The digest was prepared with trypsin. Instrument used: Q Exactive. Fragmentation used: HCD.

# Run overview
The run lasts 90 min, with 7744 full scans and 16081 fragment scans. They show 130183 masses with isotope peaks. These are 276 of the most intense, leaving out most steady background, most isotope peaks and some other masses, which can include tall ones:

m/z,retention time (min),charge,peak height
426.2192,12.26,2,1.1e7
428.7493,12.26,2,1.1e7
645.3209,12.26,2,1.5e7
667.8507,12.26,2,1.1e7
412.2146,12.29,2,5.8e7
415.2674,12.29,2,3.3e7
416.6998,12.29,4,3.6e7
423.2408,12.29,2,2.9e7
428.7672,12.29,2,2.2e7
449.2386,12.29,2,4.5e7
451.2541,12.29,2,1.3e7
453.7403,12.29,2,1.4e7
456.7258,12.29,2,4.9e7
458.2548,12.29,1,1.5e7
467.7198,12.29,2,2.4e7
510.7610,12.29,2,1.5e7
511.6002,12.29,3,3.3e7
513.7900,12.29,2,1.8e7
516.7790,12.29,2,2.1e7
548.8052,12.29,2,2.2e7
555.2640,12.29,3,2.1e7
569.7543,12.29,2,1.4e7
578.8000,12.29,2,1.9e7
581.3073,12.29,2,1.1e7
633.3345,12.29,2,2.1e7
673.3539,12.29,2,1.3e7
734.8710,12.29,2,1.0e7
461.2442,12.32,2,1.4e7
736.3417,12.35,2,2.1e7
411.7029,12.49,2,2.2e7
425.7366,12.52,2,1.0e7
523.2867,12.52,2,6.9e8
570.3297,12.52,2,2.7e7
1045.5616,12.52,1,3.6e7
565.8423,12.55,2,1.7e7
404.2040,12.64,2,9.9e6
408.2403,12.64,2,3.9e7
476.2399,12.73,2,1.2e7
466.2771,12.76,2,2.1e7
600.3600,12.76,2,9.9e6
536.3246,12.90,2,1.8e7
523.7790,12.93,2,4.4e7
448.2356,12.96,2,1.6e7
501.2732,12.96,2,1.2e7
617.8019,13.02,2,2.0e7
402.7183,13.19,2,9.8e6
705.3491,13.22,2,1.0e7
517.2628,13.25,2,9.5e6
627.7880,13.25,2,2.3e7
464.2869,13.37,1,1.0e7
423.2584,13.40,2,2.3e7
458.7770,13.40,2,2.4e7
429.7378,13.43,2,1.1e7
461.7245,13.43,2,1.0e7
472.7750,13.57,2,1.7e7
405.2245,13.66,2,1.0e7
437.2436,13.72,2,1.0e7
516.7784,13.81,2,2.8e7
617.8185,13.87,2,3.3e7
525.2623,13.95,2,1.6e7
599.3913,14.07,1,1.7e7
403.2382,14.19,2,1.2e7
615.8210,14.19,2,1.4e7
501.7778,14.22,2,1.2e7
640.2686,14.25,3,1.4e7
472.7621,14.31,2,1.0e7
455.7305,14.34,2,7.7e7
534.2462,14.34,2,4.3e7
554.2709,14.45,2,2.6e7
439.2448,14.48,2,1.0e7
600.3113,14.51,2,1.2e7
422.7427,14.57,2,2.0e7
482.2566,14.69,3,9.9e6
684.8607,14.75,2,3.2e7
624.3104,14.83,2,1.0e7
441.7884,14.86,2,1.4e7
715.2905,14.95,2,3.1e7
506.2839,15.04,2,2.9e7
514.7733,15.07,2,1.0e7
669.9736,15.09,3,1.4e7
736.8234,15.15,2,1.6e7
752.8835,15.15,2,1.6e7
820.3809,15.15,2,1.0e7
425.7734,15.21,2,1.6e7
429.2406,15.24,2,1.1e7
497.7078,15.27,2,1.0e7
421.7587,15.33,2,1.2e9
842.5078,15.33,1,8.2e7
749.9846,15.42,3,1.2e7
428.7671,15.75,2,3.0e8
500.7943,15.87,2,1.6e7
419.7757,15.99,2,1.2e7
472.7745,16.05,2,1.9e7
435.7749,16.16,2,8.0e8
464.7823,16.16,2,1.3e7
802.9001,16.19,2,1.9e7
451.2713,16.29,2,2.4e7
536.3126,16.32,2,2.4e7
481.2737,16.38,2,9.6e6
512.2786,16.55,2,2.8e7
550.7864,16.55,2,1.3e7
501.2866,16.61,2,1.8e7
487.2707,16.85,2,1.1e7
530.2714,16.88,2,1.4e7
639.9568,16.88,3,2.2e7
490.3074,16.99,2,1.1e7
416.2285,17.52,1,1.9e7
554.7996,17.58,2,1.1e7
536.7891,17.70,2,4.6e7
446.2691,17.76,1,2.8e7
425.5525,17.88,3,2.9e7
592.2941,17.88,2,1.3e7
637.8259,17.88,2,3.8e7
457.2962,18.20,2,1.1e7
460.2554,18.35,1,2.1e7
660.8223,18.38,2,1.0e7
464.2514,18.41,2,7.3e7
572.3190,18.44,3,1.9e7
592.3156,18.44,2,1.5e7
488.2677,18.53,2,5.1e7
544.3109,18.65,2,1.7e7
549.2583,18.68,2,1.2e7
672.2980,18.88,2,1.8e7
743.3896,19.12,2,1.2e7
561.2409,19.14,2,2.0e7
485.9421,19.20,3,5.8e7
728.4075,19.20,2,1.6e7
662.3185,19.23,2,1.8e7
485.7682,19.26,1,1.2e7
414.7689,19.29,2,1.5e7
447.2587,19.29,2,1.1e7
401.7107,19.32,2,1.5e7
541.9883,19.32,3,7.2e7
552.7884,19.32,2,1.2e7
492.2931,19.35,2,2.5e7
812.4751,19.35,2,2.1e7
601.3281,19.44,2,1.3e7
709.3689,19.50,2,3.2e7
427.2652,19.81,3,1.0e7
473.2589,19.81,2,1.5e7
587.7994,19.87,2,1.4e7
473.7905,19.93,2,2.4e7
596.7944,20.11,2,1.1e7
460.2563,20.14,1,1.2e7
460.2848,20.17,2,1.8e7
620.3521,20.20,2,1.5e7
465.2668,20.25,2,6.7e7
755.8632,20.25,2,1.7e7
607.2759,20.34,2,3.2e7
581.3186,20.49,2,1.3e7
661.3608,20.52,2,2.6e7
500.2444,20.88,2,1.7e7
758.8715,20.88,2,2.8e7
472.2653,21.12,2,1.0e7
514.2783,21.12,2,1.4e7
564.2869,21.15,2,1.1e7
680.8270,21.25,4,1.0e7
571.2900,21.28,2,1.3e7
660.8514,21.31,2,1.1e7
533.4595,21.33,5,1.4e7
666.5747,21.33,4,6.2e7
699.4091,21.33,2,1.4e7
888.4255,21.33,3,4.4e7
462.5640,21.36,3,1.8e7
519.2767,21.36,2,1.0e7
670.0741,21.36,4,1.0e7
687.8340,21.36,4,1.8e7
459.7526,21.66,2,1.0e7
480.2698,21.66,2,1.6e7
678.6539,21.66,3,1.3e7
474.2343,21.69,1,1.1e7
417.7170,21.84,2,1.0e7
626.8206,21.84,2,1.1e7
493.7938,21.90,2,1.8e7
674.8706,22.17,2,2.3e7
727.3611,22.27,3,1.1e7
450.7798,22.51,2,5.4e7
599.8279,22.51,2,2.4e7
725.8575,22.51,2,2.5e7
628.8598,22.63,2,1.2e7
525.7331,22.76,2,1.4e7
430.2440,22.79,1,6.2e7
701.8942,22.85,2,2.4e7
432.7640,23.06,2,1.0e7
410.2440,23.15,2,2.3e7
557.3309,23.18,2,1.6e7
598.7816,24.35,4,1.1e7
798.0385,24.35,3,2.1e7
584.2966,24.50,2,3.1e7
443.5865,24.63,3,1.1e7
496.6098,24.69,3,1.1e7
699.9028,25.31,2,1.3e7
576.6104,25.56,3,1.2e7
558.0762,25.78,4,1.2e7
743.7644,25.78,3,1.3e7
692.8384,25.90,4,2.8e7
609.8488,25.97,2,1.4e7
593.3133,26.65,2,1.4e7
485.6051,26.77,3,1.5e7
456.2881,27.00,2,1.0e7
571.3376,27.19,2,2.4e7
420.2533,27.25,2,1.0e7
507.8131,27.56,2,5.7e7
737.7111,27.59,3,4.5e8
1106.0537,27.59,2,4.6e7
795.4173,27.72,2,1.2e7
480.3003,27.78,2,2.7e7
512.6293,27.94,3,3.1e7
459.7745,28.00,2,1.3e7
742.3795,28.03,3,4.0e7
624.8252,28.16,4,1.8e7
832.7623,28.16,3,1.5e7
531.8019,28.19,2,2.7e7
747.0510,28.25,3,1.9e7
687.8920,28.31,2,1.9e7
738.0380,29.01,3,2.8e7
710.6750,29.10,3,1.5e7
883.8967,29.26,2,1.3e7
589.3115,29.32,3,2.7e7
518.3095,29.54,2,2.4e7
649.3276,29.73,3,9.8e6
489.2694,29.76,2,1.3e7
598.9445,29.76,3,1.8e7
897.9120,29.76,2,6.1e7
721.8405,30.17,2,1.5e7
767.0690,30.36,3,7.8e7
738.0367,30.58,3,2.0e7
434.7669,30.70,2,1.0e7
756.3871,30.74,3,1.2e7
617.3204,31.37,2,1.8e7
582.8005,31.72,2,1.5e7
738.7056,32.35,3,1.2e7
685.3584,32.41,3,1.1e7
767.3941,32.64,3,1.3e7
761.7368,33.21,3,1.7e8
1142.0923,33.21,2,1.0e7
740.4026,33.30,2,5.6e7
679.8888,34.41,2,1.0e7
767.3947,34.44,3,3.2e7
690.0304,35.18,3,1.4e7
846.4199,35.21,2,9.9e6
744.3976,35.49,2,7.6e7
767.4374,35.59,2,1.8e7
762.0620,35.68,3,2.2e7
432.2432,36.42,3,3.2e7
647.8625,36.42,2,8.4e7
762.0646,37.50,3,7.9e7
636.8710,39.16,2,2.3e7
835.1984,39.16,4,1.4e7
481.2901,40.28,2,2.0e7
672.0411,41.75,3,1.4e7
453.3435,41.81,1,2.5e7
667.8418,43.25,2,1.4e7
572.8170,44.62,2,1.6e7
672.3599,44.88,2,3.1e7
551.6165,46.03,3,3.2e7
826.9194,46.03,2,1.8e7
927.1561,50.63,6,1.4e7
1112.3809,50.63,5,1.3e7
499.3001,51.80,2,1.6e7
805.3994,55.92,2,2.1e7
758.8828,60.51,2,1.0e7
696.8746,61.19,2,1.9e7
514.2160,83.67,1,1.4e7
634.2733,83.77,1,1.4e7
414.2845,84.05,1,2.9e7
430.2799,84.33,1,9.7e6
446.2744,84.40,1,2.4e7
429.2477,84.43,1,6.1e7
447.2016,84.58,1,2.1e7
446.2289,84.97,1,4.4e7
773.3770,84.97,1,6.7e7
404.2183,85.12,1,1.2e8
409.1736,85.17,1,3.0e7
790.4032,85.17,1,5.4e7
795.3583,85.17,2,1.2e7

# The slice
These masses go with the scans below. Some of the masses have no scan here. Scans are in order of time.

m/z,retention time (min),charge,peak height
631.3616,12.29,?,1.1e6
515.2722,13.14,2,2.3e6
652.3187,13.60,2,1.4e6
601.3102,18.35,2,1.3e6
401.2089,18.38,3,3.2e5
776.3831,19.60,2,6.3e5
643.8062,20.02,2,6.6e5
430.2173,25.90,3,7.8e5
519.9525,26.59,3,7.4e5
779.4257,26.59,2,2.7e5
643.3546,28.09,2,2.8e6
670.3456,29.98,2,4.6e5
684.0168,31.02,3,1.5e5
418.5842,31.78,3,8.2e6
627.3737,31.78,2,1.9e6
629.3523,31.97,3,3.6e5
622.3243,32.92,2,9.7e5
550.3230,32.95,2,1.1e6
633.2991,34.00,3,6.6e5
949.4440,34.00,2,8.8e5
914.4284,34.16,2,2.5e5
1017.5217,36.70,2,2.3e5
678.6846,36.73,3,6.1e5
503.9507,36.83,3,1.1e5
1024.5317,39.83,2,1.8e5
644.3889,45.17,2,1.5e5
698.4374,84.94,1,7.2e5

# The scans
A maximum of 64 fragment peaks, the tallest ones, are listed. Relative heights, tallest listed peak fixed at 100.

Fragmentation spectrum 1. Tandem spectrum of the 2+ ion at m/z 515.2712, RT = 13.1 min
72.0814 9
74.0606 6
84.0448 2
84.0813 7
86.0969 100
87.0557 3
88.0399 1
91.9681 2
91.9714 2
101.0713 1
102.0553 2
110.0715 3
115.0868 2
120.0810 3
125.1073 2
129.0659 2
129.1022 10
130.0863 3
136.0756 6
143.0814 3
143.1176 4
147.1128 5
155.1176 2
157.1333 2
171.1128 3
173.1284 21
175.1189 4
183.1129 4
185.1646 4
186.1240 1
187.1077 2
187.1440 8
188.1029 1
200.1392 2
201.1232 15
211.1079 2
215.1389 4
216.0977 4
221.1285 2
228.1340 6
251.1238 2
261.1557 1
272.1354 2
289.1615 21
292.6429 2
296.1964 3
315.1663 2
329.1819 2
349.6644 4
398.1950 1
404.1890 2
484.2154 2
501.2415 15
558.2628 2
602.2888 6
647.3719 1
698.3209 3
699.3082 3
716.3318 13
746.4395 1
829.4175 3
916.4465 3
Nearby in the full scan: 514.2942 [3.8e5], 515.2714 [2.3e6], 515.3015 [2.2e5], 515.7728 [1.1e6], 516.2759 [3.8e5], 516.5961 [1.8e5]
Peak identities:
74.06 → T immonium
86.10 → L/I immonium
87.06 → N immonium
88.04 → D immonium
173.13 → a2
175.12 → y1
183.11 → b2-H2O
188.10 → internal-NT-CO
200.14 → internal-IN-CO
201.12 → b2
216.10 → internal-NT
228.13 → internal-IN
251.12 → y4++
272.14 → y2-NH3
289.16 → y2
292.64 → y5-H2O++
296.20 → b3-H2O
315.17 → internal-SIN
329.18 → internal-INT
349.66 → y6-H2O++
404.19 → y3
484.22 → y4-NH3
501.24 → y4
602.29 → y5
698.32 → y6-H2O
699.31 → y6-NH3
716.33 → y6
829.42 → y7
916.45 → y8
Call: LSINTPDNR (0.99)

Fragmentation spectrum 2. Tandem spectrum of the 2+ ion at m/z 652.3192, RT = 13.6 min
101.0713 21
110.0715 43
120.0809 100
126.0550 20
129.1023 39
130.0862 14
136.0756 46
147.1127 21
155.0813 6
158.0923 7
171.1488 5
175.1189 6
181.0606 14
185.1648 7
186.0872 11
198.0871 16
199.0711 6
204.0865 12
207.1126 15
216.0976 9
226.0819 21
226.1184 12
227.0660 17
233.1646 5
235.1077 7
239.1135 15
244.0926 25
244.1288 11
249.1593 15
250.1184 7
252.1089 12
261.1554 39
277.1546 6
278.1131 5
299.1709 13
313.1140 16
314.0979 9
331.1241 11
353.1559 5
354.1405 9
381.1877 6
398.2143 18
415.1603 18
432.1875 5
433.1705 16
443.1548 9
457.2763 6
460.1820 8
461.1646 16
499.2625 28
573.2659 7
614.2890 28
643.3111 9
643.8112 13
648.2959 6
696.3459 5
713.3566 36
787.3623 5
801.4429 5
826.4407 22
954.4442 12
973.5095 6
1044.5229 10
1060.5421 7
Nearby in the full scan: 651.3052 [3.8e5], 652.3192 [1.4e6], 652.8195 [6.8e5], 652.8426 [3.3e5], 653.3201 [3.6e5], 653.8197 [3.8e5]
Peak identities:
101.07 → a1
110.07 → H immonium
120.08 → F immonium
129.10 → y1-H2O
130.09 → y1-NH3
147.11 → y1
207.11 → internal-SF-CO
216.10 → a2
226.08 → b2-H2O
227.07 → b2-NH3
235.11 → internal-SF
239.11 → internal-TH
244.09 → b2
244.13 → y2-NH3
252.11 → internal-HN
261.16 → y2
313.11 → b3-H2O
314.10 → b3-NH3
331.12 → b3
353.16 → internal-THN
354.14 → internal-DTH
381.19 → y3-NH3
398.21 → y3
460.18 → b4-H2O
461.16 → b4-NH3
499.26 → y4
573.27 → b5-H2O
614.29 → y5
643.31 → precursor-H2O++
643.81 → precursor-H2O++ M+1
713.36 → y6
787.36 → b7-H2O
826.44 → y7
973.51 → y8
1060.54 → y9
Call: QDSFLVDTHNK (0.99)

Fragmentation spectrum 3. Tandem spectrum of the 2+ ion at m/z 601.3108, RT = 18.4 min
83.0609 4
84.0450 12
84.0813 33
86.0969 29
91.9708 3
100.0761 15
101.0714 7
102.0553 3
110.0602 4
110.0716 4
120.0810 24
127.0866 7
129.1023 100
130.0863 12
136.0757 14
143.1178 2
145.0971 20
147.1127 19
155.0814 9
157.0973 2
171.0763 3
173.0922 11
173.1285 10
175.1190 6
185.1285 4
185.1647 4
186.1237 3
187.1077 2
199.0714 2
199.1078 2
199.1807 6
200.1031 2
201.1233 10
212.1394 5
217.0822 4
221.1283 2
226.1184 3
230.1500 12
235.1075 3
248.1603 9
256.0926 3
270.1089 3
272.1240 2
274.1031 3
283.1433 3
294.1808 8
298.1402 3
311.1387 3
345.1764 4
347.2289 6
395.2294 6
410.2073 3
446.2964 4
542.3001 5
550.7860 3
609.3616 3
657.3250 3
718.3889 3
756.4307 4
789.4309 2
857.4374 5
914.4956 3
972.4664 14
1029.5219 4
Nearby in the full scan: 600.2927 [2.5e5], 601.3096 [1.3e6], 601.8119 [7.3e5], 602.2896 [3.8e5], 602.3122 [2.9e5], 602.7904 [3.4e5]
Peak identities:
84.08 → K-NH3 immonium
120.08 → F immonium
129.10 → y1-H2O
130.09 → y1-NH3
136.08 → Y immonium
145.10 → a2
147.11 → y1
155.08 → b2-H2O
173.09 → b2
230.15 → y2-H2O
248.16 → y2
256.09 → internal-TDG-H2O
270.11 → b3-H2O
274.10 → internal-TDG
347.23 → y3
410.21 → internal-FYV
446.30 → y4
609.36 → y5
756.43 → y6
914.50 → y8
1029.52 → y9
Call: ATDGTFYVVTK (0.99)

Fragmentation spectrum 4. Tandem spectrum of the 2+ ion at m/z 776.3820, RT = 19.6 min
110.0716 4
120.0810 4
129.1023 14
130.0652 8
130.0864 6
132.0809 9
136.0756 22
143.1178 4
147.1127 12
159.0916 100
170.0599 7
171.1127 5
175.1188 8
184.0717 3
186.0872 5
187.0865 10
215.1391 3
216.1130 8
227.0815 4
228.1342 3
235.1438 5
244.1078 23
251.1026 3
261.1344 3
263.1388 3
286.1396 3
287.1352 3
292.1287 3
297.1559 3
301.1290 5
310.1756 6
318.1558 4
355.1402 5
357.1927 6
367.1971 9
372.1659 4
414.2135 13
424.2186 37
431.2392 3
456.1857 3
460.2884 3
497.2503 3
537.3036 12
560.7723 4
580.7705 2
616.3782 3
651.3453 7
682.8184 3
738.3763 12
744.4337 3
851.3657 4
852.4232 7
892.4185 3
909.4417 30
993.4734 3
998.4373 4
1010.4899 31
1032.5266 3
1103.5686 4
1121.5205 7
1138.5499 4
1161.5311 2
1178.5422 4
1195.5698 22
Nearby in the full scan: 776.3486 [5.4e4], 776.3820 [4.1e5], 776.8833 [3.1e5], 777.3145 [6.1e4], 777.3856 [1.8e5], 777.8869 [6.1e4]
Peak identities:
129.10 → y1-H2O
130.09 → y1-NH3
136.08 → Y immonium
143.12 → a2
147.11 → y1
159.09 → W immonium
171.11 → b2
186.09 → internal-GQ
216.11 → internal-GW-CO
228.13 → internal-NI
244.11 → internal-GW
287.14 → internal-GQT
301.13 → internal-GWG
310.18 → y2
357.19 → b3
367.20 → y3
372.17 → internal-WGQ
414.21 → b4
424.22 → y4
537.30 → y5
560.77 → y11-H2O++
651.35 → y6
682.82 → y13-NH3++
738.38 → y7
852.42 → y8
892.42 → y9-NH3
909.44 → y9
998.44 → b10-NH3
1010.49 → y10
1121.52 → y11-NH3
1138.55 → y11
1178.54 → y12-NH3
1195.57 → y12
Call: LGWGQTGNSNIGGYK (0.50); or IGWGQTGNSNIGGYK (0.50)
Leucine and isoleucine cannot be told apart here.

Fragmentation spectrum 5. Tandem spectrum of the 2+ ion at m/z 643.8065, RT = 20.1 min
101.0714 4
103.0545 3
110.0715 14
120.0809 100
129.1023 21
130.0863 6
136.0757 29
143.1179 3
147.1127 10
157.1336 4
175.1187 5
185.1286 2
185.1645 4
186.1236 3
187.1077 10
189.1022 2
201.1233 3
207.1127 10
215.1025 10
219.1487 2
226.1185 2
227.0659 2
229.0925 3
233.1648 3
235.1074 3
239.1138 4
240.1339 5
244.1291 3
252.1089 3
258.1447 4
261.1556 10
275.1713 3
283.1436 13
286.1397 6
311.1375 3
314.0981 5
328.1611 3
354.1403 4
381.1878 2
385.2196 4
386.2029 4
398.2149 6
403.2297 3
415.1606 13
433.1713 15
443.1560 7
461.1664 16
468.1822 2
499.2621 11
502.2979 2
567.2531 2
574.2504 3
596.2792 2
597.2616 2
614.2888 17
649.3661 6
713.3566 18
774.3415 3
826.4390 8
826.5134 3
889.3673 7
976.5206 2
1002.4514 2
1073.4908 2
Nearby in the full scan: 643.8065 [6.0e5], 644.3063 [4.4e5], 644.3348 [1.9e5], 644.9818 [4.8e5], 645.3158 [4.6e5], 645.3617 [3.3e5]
Compared with scan 2, the neutral mass is about 17.03 Da lighter. The peaks in common include that scan's y1, y2, y3, y4, y5, y6 and y7. Shifted by that mass: that scan's b2 to 227.07, b3 to 314.10.
Peak identities:
101.07 → Q immonium
110.07 → H immonium
120.08 → F immonium
129.10 → y1-H2O
130.09 → y1-NH3
147.11 → y1
187.11 → internal-VD-CO
207.11 → internal-SF-CO
215.10 → internal-VD
227.07 → b2
235.11 → internal-SF
239.11 → internal-TH
244.13 → y2-NH3
252.11 → internal-HN
261.16 → y2
314.10 → b3
354.14 → internal-DTH
381.19 → y3-NH3
398.21 → y3
433.17 → a4
443.16 → b4-H2O
461.17 → b4
468.18 → internal-DTHN
499.26 → y4
574.25 → b5
596.28 → y5-H2O
597.26 → y5-NH3
614.29 → y5
713.36 → y6
826.44 → y7
Call: [Gln->pyro-Glu]-QDSFLVDTHNK (0.99)

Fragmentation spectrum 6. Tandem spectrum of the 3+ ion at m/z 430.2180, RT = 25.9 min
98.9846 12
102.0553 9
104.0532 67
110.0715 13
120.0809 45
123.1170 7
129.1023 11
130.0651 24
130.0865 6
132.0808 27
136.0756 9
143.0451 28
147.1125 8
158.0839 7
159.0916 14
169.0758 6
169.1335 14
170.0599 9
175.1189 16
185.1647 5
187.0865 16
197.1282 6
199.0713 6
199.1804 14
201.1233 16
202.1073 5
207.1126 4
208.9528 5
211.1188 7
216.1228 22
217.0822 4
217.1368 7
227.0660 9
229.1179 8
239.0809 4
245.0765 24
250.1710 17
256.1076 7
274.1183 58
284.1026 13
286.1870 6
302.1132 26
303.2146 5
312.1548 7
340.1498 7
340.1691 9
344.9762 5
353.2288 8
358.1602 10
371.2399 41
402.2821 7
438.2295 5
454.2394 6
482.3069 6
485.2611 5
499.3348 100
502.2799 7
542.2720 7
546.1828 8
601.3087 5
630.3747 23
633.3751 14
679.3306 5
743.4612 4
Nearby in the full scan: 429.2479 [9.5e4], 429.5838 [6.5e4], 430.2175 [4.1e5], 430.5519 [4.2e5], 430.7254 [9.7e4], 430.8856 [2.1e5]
Peak identities:
102.06 → E immonium
104.05 → M immonium
129.10 → y1-H2O
130.09 → y1-NH3
147.11 → y1
159.09 → W immonium
169.13 → internal-PV-CO
197.13 → internal-PV
201.12 → internal-DI-CO
217.08 → internal-ED-CO
227.07 → internal-ED-H2O
229.12 → internal-DI
245.08 → internal-ED
250.17 → y4++
274.12 → a2
284.10 → b2-H2O
286.19 → y2-NH3
302.11 → b2
303.21 → y2
340.15 → internal-EDI-H2O
353.23 → internal-PVR
358.16 → internal-EDI
402.28 → y3
482.31 → y4-NH3
485.26 → y8-H2O++
499.33 → y4
546.18 → b4
630.37 → y5
743.46 → y6
Call: DWEDIMPVRK (0.50); or DWEDLMPVRK (0.50)
Leucine and isoleucine cannot be told apart here.

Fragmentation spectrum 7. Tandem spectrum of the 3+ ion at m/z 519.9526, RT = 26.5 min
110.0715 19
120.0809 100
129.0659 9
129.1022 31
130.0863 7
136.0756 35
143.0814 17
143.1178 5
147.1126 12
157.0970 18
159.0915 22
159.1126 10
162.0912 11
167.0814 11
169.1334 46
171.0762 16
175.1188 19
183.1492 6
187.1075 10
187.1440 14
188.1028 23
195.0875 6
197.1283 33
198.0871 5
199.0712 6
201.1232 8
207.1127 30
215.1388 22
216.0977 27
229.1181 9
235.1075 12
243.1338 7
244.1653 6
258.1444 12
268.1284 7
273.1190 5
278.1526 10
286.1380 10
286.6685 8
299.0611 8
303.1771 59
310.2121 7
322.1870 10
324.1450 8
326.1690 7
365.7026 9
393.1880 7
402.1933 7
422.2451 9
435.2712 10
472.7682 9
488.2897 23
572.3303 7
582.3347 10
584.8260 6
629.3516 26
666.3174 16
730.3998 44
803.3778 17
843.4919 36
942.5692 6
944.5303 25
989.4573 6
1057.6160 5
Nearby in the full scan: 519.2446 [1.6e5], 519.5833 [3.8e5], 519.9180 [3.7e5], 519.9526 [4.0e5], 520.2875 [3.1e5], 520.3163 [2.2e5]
Peak identities:
110.07 → H immonium
120.08 → F immonium
129.10 → internal-GV-CO
157.10 → internal-GV
175.12 → y1
187.14 → internal-LT-CO
188.10 → a2
195.09 → internal-GH
197.13 → internal-LT-H2O
198.09 → b2-H2O
199.07 → b2-NH3
201.12 → internal-VE-CO
215.14 → internal-LT
216.10 → b2
229.12 → internal-VE
243.13 → internal-EL
258.14 → internal-TGV
268.13 → internal-GVE-H2O
273.12 → b3
278.15 → y4-NH3++
286.14 → internal-GVE
286.67 → y4++
322.19 → y2
365.70 → y6++
422.25 → y7++
435.27 → y3
472.77 → y8++
572.33 → y4
584.83 → y10-H2O++
629.35 → y5
730.40 → y6
944.53 → y8
1057.62 → y9
Call: NTGVELTLTGHIFR (0.99)

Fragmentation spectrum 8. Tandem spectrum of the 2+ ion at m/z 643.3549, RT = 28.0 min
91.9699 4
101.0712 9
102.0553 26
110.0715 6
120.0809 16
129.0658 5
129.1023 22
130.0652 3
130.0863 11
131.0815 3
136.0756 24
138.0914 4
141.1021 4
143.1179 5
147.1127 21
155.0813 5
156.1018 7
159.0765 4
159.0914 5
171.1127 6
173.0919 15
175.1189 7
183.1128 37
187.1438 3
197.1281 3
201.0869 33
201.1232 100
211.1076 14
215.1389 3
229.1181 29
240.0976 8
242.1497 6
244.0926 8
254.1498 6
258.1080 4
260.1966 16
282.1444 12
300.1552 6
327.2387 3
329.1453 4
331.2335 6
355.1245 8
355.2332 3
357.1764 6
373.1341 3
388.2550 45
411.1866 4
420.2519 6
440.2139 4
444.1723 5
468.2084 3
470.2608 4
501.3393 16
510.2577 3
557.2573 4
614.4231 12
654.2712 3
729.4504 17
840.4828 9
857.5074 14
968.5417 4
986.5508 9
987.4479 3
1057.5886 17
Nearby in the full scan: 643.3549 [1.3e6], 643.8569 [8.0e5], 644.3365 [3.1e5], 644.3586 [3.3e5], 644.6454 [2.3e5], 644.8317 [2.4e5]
Peak identities:
101.07 → Q immonium
102.06 → a1
129.07 → internal-GA
129.10 → y1-H2O
130.09 → y1-NH3
143.12 → internal-VA-CO
147.11 → y1
171.11 → internal-VA
173.09 → internal-AE-CO
201.09 → internal-AE
201.12 → a2
211.11 → b2-H2O
229.12 → b2
240.10 → internal-EQ-H2O
242.15 → internal-IGA
244.09 → internal-QD
258.11 → internal-EQ
260.20 → y2
282.14 → b3-H2O
300.16 → b3
329.15 → internal-AEQ
331.23 → y3
355.12 → internal-EQD-H2O
355.23 → internal-LIGA
357.18 → internal-QDL
373.13 → internal-EQD
388.26 → y4
411.19 → b4-H2O
420.25 → y8-H2O++
444.17 → internal-AEQD
470.26 → internal-QDLI
501.34 → y5
557.26 → b5
614.42 → y6
654.27 → b6-H2O
729.45 → y7
840.48 → y8-NH3
857.51 → y8
968.54 → y9-H2O
986.55 → y9
1057.59 → y10
Call: EVAEQDLIGALK (0.99)

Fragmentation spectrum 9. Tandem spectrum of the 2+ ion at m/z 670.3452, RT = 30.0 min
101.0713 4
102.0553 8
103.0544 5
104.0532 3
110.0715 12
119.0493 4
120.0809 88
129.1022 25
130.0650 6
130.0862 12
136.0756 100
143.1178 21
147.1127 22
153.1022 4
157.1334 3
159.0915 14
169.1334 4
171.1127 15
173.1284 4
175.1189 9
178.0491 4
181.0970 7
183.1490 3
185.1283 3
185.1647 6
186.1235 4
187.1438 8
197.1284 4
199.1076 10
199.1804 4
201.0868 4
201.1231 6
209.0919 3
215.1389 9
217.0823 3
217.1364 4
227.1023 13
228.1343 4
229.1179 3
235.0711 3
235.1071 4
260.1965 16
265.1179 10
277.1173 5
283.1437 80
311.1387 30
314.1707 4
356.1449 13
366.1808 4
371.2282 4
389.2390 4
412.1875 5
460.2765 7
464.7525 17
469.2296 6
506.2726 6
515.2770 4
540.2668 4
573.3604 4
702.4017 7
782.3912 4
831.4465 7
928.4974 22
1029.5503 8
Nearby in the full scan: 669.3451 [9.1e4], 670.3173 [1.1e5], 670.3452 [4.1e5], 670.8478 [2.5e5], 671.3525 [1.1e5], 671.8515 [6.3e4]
Peak identities:
102.06 → E immonium
120.08 → F immonium
129.10 → y1-H2O
130.09 → y1-NH3
136.08 → Y immonium
147.11 → y1
157.13 → internal-LA-CO
171.11 → internal-TP-CO
181.10 → internal-TP-H2O
185.13 → internal-LA
199.11 → internal-TP
201.09 → internal-AE
209.09 → internal-PE-H2O
227.10 → internal-PE
260.20 → y2
265.12 → internal-YT
283.14 → a2
311.14 → b2
314.17 → internal-ELA
356.14 → internal-PEE
371.23 → y3-H2O
389.24 → y3
412.19 → b3
460.28 → y4
464.75 → y8++
469.23 → internal-PEEL
506.27 → y9-H2O++
515.28 → y9++
540.27 → internal-PEELA
573.36 → y5
702.40 → y6
831.45 → y7
928.50 → y8
1029.55 → y9
Call: FYTPEELAEIK (0.99)

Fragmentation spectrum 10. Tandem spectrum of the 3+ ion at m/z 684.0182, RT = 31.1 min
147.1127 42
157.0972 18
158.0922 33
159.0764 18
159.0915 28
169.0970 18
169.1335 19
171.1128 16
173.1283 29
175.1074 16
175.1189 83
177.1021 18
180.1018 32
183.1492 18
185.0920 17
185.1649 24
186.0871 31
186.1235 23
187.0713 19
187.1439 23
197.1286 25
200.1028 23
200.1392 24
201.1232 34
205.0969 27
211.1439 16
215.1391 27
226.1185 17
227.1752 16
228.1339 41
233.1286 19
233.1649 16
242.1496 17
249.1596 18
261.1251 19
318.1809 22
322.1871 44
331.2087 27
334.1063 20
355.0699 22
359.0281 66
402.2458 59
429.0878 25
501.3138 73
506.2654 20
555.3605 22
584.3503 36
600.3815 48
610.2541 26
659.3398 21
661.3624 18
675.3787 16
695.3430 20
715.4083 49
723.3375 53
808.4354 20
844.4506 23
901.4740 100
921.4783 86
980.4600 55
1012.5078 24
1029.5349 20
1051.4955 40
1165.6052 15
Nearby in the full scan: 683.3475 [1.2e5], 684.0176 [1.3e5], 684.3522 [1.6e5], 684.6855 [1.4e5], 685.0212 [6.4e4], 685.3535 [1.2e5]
Peak identities:
158.09 → y1-NH3
175.12 → y1
197.13 → b2-CH4SO
228.13 → internal-VAG
233.13 → a2
261.13 → b2
331.21 → y3
334.11 → internal-M[Oxidation]GE
402.25 → y4
501.31 → y5
506.27 → y10-H2O++
600.38 → y6
610.25 → b5
659.34 → b6-CH4SO
695.34 → a6
715.41 → y7
723.34 → b6
844.45 → y8
901.47 → y9
1012.51 → y10-NH3
1029.53 → y10
Call: LM[Oxidation]GEYLINAQGEDVVAGVR (0.99)

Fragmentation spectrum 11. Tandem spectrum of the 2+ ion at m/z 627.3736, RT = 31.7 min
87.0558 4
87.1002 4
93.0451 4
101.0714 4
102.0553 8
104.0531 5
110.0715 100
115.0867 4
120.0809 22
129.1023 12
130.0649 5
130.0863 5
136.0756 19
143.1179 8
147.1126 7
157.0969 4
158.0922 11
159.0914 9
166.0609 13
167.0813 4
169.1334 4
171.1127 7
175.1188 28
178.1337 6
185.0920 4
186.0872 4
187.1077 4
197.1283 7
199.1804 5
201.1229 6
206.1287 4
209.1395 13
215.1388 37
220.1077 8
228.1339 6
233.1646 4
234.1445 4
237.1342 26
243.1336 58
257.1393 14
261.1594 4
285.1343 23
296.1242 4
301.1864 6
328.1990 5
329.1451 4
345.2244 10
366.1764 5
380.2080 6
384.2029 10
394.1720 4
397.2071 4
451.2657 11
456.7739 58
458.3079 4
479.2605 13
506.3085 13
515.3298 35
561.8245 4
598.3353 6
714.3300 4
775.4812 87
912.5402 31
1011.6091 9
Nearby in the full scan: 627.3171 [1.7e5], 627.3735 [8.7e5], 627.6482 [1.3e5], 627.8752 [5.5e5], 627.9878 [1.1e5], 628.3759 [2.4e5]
Peak identities:
102.06 → E immonium
110.07 → H immonium
120.08 → F immonium
143.12 → internal-LG-CO
158.09 → y1-NH3
171.11 → internal-LG
175.12 → y1
209.14 → internal-VH-CO
215.14 → a2
228.13 → internal-GIG
233.16 → internal-FL-CO
237.13 → internal-VH
243.13 → b2
257.14 → internal-HF-CO
261.16 → internal-FL
285.13 → internal-HF
328.20 → y3-NH3
345.22 → y3
366.18 → internal-EVH
384.20 → internal-VHF
451.27 → a4
456.77 → y8++
458.31 → y4
479.26 → b4
506.31 → y9++
515.33 → y5
561.82 → y10-H2O++
775.48 → y7
912.54 → y8
1011.61 → y9
Call: LEVHFLGIGIR (0.99)

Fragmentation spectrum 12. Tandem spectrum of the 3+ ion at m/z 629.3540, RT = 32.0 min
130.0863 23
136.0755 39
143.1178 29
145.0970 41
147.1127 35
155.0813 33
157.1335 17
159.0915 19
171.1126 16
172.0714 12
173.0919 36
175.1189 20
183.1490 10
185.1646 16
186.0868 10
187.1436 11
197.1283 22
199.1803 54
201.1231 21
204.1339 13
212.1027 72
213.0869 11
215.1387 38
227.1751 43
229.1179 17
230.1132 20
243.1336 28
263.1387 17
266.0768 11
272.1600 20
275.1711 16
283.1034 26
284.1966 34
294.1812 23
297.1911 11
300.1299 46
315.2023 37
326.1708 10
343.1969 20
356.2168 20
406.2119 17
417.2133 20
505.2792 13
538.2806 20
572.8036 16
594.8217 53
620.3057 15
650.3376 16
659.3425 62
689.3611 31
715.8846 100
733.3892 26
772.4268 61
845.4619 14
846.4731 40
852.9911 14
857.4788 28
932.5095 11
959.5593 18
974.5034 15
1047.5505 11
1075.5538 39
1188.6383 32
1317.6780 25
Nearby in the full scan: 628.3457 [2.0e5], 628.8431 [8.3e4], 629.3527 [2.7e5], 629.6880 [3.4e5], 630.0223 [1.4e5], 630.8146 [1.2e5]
Peak identities:
130.09 → y1-NH3
143.12 → internal-GL-CO
145.10 → a2
147.11 → y1
155.08 → b2-H2O
171.11 → internal-GL
173.09 → b2
187.14 → internal-LT-CO
197.13 → internal-LT-H2O
199.18 → internal-LL-CO
212.10 → b3-H2O
215.14 → internal-LT
227.18 → internal-LL
230.11 → b3
243.13 → internal-LE
272.16 → internal-TGL
284.20 → internal-GLL
294.18 → y2
315.20 → a4
343.20 → b4
356.22 → internal-LLE
538.28 → y10++
594.82 → y11++
650.34 → y12-H2O++
659.34 → y12++
689.36 → y7
715.88 → y13++
772.43 → y14++
845.46 → y8
857.48 → y16++
974.50 → y9
1075.55 → y10
1188.64 → y11
1317.68 → y12
Call: ATGLLLELTERPGGPSFK (0.99)
Likely co-fragmented peptide: NGQILLDVMAGK, charge 2, m/z 629.85; its peaks: b2 172.07, y2 204.13, y3 275.17, b3 300.13, y4 406.21, y5 505.28, y6 620.31, y7 733.39, y8 846.47, y9 959.56

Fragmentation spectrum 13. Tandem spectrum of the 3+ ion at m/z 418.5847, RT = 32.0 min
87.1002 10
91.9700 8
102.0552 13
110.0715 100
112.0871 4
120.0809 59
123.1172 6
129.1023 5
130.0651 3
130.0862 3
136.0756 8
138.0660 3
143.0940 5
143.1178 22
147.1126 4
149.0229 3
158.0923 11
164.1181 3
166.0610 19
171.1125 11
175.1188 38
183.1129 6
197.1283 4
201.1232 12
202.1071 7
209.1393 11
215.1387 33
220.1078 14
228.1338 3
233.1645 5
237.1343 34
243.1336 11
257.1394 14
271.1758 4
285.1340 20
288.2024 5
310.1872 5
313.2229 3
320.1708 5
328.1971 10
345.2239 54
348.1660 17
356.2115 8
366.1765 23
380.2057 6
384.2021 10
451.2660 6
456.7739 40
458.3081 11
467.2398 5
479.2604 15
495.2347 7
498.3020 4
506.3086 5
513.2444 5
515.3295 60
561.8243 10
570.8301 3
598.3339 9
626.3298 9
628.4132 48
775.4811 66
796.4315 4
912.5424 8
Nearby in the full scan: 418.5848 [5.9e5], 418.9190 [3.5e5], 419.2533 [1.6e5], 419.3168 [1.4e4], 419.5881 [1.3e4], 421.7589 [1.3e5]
The same neutral mass as scan 11, at another charge and at about the same time. Recurring here: scan 11's y1, y3, y4, y5, y7, y8, y8++ and y9++.
Peak identities:
102.06 → E immonium
110.07 → H immonium
112.09 → R-NH3 immonium
120.08 → F immonium
143.12 → internal-LG-CO
158.09 → y1-NH3
171.11 → internal-LG
175.12 → y1
209.14 → internal-VH-CO
215.14 → a2
228.13 → internal-GIG
237.13 → internal-VH
243.13 → b2
257.14 → internal-HF-CO
271.18 → y2-NH3
285.13 → internal-HF
288.20 → y2
328.20 → y3-NH3
345.22 → y3
348.17 → internal-EVH-H2O
366.18 → internal-EVH
384.20 → internal-VHF
451.27 → a4
456.77 → y8++
458.31 → y4
479.26 → b4
498.30 → y5-NH3
506.31 → y9++
513.24 → internal-EVHF
515.33 → y5
561.82 → y10-H2O++
570.83 → y10++
598.33 → a5
626.33 → b5
628.41 → y6
775.48 → y7
796.43 → b7
912.54 → y8
Call: LEVHFLGIGIR (0.99)

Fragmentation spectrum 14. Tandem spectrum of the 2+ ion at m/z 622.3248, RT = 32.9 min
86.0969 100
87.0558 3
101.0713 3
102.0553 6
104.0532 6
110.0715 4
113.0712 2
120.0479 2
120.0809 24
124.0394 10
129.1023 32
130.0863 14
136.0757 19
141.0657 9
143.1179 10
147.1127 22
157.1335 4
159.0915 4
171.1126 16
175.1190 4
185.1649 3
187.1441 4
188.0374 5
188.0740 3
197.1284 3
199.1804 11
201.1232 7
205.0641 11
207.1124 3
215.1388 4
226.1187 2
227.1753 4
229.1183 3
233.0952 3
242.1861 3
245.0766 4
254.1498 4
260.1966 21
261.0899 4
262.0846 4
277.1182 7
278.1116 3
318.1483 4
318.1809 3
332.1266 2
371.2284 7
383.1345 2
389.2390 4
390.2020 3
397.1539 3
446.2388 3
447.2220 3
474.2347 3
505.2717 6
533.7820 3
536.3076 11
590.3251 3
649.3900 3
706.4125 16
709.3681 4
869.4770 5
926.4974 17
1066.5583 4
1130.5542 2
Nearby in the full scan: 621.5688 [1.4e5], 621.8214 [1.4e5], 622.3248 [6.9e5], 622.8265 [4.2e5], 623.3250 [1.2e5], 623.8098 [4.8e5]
Peak identities:
86.10 → L/I immonium
102.06 → E immonium
104.05 → M immonium
120.08 → F immonium
129.10 → y1-H2O
130.09 → y1-NH3
136.08 → Y immonium
143.12 → a2
147.11 → y1
171.11 → b2
205.06 → internal-GM[Oxidation]
242.19 → y2-H2O
254.15 → b3-CH4SO
260.20 → y2
262.08 → internal-GM[Oxidation]G
277.12 → internal-FE
278.11 → internal-GYG
318.15 → b3
318.18 → internal-GLF
371.23 → y3-H2O
389.24 → y3
390.20 → internal-LFE
447.22 → internal-GLFE
474.23 → b5-CH4SO
536.31 → y4
590.33 → precursor-CH4SO++
649.39 → y5
706.41 → y6
869.48 → y7
926.50 → y8
1066.56 → y10-CH4SO
1130.55 → y10
Call: LGM[Oxidation]GYGLFELK (0.99)

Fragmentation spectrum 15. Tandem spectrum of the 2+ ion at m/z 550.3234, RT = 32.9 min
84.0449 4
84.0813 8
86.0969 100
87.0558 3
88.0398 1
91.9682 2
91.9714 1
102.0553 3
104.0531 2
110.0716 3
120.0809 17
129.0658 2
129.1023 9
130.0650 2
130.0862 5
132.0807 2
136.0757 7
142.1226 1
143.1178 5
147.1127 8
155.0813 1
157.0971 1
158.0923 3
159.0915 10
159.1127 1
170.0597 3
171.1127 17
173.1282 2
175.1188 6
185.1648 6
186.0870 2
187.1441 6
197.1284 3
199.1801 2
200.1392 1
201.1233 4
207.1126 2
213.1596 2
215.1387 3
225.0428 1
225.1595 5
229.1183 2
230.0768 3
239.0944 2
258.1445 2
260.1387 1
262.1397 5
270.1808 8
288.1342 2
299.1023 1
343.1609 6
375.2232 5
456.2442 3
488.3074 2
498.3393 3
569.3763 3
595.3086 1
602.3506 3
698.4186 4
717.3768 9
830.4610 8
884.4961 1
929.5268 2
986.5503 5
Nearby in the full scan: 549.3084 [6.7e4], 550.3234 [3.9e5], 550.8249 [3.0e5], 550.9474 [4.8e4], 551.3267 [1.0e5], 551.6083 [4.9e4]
Peak identities:
84.08 → K-NH3 immonium
86.10 → L/I immonium
88.04 → D immonium
129.10 → y1-H2O
130.09 → y1-NH3
143.12 → a2
147.11 → y1
157.10 → internal-GV
171.11 → b2
173.13 → internal-VT-CO
201.12 → internal-VT
270.18 → b3
343.16 → internal-GVDA
456.24 → b5
830.46 → y8
929.53 → y9
986.55 → y10
Call: LGVDAVVTPTK (0.70)

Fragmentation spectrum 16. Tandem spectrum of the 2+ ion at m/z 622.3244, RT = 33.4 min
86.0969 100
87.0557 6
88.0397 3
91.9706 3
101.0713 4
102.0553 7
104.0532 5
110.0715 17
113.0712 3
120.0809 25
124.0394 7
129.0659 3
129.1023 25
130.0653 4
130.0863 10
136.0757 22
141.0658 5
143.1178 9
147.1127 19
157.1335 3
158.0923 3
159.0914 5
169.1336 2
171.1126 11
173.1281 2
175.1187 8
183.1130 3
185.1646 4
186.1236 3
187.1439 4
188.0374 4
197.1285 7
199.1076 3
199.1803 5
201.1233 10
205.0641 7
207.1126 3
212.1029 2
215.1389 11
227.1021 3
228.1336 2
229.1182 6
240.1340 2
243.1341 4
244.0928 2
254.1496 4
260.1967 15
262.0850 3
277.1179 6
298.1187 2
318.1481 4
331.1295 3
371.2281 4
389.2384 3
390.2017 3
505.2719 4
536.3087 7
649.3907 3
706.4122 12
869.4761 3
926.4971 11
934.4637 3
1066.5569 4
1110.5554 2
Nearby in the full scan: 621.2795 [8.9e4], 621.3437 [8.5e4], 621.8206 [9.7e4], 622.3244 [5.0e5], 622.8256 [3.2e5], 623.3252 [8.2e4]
Same precursor as scan 14 and at about the same time. Recurring here: scan 14's y1, y2, y3, y4, y5, y6, y7 and y8.
Peak identities:
86.10 → L/I immonium
102.06 → E immonium
104.05 → M immonium
120.08 → F immonium
129.10 → y1-H2O
130.09 → y1-NH3
136.08 → Y immonium
143.12 → a2
147.11 → y1
171.11 → b2
205.06 → internal-GM[Oxidation]
215.14 → internal-EL-CO
243.13 → internal-EL
254.15 → b3-CH4SO
260.20 → y2
262.09 → internal-GM[Oxidation]G
277.12 → internal-FE
318.15 → b3
371.23 → y3-H2O
389.24 → y3
390.20 → internal-LFE
536.31 → y4
649.39 → y5
706.41 → y6
869.48 → y7
926.50 → y8
1066.56 → y10-CH4SO
Call: LGM[Oxidation]GYGLFELK (0.99)

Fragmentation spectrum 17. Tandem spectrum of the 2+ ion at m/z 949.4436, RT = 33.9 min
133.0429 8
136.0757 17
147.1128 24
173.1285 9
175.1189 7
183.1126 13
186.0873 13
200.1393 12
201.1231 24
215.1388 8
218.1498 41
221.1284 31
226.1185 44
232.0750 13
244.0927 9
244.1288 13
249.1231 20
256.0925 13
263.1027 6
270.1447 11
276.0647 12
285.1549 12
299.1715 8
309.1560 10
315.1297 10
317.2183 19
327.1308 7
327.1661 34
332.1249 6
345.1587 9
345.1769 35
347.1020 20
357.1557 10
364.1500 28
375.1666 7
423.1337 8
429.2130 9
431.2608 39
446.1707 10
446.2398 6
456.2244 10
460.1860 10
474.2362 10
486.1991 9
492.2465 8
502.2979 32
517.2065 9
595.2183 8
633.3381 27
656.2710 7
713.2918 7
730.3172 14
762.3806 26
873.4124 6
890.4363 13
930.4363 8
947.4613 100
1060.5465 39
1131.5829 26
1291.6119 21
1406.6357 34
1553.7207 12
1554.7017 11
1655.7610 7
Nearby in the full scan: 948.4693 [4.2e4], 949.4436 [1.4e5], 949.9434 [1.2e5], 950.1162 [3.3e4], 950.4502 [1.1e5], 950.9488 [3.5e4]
Peak identities:
133.04 → C(cam) immonium
147.11 → y1
186.09 → internal-GQ
200.14 → y2-H2O
201.12 → y2-NH3
218.15 → y2
221.13 → internal-TF-CO
226.12 → b3-H2O
232.08 → internal-C[Carbamidomethyl]A
244.13 → b3
249.12 → internal-TF
263.10 → internal-FD
276.06 → internal-DC[Carbamidomethyl]
285.15 → internal-ANV
299.17 → internal-LGQ
315.13 → internal-GQE
317.22 → y3
327.17 → b4-H2O
332.12 → internal-EMA
345.16 → internal-C[Carbamidomethyl]AL
345.18 → b4
347.10 → internal-DC[Carbamidomethyl]A
364.15 → internal-TFD
423.13 → internal-FDC[Carbamidomethyl]
431.26 → y4
446.17 → internal-GQEM
460.19 → internal-DC[Carbamidomethyl]AL
474.24 → y9++
492.25 → b5
502.30 → y5
633.34 → y6
762.38 → y7
873.41 → y8-NH3
890.44 → y8
930.44 → y9-NH3
947.46 → y9
1060.55 → y10
1131.58 → y11
1291.61 → y12
1406.64 → y13
1553.72 → y14
Call: GSVTFDC[Carbamidomethyl]ALGQEMANVAK (0.99)

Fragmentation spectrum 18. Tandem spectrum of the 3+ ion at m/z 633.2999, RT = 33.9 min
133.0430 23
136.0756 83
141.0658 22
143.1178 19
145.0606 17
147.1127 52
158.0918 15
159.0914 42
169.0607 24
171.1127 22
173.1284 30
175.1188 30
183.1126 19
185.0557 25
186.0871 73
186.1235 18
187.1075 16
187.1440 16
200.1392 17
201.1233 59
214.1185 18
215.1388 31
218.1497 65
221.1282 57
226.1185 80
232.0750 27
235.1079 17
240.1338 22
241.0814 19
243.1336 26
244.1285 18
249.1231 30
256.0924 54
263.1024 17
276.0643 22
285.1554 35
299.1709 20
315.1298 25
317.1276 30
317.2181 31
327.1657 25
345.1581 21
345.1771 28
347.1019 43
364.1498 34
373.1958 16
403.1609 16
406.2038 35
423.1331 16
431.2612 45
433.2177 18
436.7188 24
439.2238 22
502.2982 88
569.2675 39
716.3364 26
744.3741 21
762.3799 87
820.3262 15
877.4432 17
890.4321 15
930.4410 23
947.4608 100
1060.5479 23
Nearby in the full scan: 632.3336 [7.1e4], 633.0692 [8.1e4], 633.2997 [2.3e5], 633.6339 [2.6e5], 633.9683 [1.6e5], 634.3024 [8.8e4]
The same neutral mass as scan 17, at another charge and at about the same time. Shared peaks include scan 17's y2, y3, y4, y5, y7, y8, y9 and y10.
Peak identities:
133.04 → C(cam) immonium
145.06 → b2
147.11 → y1
200.14 → y2-H2O
201.12 → y2-NH3
218.15 → y2
226.12 → b3-H2O
244.13 → b3
285.16 → internal-ANV
299.17 → internal-LGQ
315.13 → internal-GQE
317.13 → internal-MAN
317.22 → y3
327.17 → b4-H2O
345.16 → internal-C[Carbamidomethyl]AL
345.18 → b4
347.10 → internal-DC[Carbamidomethyl]A
364.15 → internal-TFD
423.13 → internal-FDC[Carbamidomethyl]
431.26 → y4
436.72 → y8-H2O++
502.30 → y5
744.37 → y7-H2O
762.38 → y7
820.33 → b8-H2O
890.43 → y8
930.44 → y9-NH3
947.46 → y9
1060.55 → y10
Call: GSVTFDC[Carbamidomethyl]ALGQEMANVAK (0.99)

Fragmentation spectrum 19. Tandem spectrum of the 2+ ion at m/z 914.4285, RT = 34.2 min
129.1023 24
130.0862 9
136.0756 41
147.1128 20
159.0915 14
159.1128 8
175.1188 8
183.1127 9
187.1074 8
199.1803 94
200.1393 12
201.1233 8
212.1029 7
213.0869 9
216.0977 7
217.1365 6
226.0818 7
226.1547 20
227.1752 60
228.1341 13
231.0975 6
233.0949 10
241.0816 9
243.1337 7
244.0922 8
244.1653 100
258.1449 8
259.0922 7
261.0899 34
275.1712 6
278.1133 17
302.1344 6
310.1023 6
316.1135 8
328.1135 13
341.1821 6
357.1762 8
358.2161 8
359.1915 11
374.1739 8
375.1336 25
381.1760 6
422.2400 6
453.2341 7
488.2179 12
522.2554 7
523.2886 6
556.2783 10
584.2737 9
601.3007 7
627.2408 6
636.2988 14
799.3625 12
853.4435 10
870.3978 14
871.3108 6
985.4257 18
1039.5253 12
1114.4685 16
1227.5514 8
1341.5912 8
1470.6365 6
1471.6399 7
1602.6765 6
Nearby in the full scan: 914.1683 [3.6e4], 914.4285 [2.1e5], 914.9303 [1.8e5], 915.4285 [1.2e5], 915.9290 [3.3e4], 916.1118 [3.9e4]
Peak identities:
129.10 → y1-H2O
130.09 → y1-NH3
147.11 → y1
159.09 → W immonium
231.10 → a2
241.08 → b2-H2O
258.14 → y2-NH3
259.09 → b2
275.17 → y2
328.11 → b3-H2O
422.24 → y3
523.29 → y4
853.44 → y7
1039.53 → y8
Call: EESVDDIWTQTTFQK via the M+1 peak (0.90)

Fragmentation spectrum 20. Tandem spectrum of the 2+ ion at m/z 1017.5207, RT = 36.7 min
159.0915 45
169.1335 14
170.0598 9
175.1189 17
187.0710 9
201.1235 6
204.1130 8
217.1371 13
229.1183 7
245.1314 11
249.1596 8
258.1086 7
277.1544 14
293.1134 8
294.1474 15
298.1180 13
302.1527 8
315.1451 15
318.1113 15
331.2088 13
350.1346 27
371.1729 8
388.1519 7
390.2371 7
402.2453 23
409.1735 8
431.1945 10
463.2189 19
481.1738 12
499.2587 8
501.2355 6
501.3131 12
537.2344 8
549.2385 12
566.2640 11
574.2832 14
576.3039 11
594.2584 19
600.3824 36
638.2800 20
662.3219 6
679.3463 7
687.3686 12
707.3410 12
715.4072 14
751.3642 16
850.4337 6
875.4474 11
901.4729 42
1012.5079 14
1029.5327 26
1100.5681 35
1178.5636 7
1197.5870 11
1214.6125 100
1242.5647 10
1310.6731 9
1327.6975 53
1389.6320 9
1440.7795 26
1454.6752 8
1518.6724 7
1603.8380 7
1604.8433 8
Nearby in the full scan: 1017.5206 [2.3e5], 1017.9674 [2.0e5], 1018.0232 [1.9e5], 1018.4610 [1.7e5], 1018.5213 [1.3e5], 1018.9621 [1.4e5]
Compared with scan 10, the neutral mass is about 16.01 Da lighter. Shared peaks include that scan's y1, y3, y4, y5, y6, y7, y9 and y10. Shifted by that mass: that scan's b5 to 594.26, b6 to 707.34.
Peak identities:
175.12 → y1
187.07 → internal-GE
217.14 → a2
245.13 → b2
249.16 → internal-YL-CO
277.15 → internal-YL
293.11 → internal-EY
302.15 → b3
318.11 → internal-MGE
331.21 → y3
350.13 → internal-GEY
390.24 → internal-YLI
402.25 → y4
431.19 → b4
463.22 → internal-GEYL
481.17 → internal-MGEY
501.31 → y5
566.26 → a5
594.26 → b5
600.38 → y6
679.35 → a6
707.34 → b6
715.41 → y7
901.47 → y9
1012.51 → y10-NH3
1029.53 → y10
1100.57 → y11
1197.59 → y12-NH3
1214.61 → y12
1310.67 → y13-NH3
1327.70 → y13
1440.78 → y14
1603.84 → y15
1604.84 → y15 M+1
Call: LMGEYLINAQGEDVVAGVR (0.99)

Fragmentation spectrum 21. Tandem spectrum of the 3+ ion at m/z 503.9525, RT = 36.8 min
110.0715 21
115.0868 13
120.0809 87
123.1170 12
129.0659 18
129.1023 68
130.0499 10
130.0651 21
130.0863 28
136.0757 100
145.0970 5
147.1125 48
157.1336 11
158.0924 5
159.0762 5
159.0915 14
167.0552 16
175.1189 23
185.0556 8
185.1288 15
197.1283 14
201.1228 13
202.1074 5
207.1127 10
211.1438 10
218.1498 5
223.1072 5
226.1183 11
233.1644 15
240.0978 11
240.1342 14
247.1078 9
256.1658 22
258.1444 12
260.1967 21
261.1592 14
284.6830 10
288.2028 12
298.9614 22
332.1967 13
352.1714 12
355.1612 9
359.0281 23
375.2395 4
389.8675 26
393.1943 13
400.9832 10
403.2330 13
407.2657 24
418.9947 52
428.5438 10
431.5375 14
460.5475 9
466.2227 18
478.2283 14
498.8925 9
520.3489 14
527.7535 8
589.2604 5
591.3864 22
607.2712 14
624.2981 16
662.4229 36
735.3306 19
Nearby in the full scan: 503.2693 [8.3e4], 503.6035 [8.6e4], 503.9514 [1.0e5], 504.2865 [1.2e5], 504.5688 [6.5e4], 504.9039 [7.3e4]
Peak identities:
120.08 → F immonium
129.10 → y1-H2O
130.09 → y1-NH3
136.08 → Y immonium
147.11 → y1
240.13 → b2-H2O
256.17 → internal-IAA
258.14 → b2
260.20 → y2
332.20 → internal-ALF
403.23 → internal-AALF
407.27 → y3
478.23 → b4
520.35 → y4
589.26 → b5-H2O
591.39 → y5
607.27 → b5
662.42 → y6
735.33 → b6
Call: KEGYEQIAALFLK (0.90)

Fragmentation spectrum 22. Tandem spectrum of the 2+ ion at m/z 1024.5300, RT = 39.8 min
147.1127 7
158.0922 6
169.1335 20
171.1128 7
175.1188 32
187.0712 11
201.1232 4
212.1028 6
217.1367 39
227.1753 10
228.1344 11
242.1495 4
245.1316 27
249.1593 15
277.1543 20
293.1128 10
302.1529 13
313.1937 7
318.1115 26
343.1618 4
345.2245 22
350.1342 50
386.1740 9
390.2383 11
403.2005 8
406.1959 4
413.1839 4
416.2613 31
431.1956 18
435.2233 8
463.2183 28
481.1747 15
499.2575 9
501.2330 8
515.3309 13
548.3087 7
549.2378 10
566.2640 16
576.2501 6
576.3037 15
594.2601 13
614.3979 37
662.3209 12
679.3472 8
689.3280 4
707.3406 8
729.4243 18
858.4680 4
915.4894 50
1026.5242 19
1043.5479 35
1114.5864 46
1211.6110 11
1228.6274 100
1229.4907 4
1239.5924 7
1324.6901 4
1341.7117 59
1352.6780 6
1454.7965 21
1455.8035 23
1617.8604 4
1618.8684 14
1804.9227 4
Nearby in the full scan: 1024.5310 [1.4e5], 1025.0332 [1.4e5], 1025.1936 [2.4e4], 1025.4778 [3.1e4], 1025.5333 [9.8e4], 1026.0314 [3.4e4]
Peak identities: none
Call: unknown

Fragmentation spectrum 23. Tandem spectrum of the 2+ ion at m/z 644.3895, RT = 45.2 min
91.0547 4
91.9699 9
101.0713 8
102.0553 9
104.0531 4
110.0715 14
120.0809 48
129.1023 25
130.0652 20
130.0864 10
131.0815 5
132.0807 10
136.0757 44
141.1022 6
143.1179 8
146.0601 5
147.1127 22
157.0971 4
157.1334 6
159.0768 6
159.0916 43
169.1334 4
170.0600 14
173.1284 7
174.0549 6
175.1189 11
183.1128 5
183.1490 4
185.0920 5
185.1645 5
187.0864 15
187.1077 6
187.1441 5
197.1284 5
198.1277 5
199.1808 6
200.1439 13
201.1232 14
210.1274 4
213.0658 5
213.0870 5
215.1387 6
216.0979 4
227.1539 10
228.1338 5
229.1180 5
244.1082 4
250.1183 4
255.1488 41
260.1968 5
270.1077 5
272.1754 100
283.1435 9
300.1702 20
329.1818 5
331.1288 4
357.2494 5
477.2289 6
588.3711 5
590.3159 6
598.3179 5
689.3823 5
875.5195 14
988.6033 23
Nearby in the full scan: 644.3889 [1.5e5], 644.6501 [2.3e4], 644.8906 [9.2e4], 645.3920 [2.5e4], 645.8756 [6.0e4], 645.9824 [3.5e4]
Peak identities:
129.10 → y1-H2O
130.09 → y1-NH3
147.11 → y1
159.09 → W immonium
260.20 → y2
272.18 → a2
300.17 → b2
329.18 → internal-LNT
588.37 → y5
875.52 → y8
988.60 → y9
Call: WILSSLNTLIK (0.99)

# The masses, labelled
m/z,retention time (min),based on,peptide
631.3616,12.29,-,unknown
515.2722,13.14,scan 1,LSINTPDNR
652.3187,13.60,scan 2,QDSFLVDTHNK
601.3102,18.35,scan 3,ATDGTFYVVTK
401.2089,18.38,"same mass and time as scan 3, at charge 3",ATDGTFYVVTK
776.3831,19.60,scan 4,LGWGQTGNSNIGGYK (I or L uncertain)
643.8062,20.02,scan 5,[Gln->pyro-Glu]-QDSFLVDTHNK
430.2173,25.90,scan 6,DWEDIMPVRK (I or L uncertain)
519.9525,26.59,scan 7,NTGVELTLTGHIFR
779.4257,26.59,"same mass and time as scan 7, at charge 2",NTGVELTLTGHIFR
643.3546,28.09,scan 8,EVAEQDLIGALK
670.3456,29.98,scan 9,FYTPEELAEIK
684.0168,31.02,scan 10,LM[Oxidation]GEYLINAQGEDVVAGVR
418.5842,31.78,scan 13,LEVHFLGIGIR
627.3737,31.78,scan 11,LEVHFLGIGIR
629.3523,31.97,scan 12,ATGLLLELTERPGGPSFK
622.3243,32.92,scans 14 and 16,LGM[Oxidation]GYGLFELK
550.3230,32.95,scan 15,LGVDAVVTPTK (uncertain)
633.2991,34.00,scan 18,GSVTFDC[Carbamidomethyl]ALGQEMANVAK
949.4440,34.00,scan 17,GSVTFDC[Carbamidomethyl]ALGQEMANVAK
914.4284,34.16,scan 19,EESVDDIWTQTTFQK via the M+1 peak
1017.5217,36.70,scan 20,LMGEYLINAQGEDVVAGVR
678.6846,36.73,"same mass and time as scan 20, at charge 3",LMGEYLINAQGEDVVAGVR
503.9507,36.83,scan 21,KEGYEQIAALFLK
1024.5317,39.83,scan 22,unknown
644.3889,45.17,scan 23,WILSSLNTLIK
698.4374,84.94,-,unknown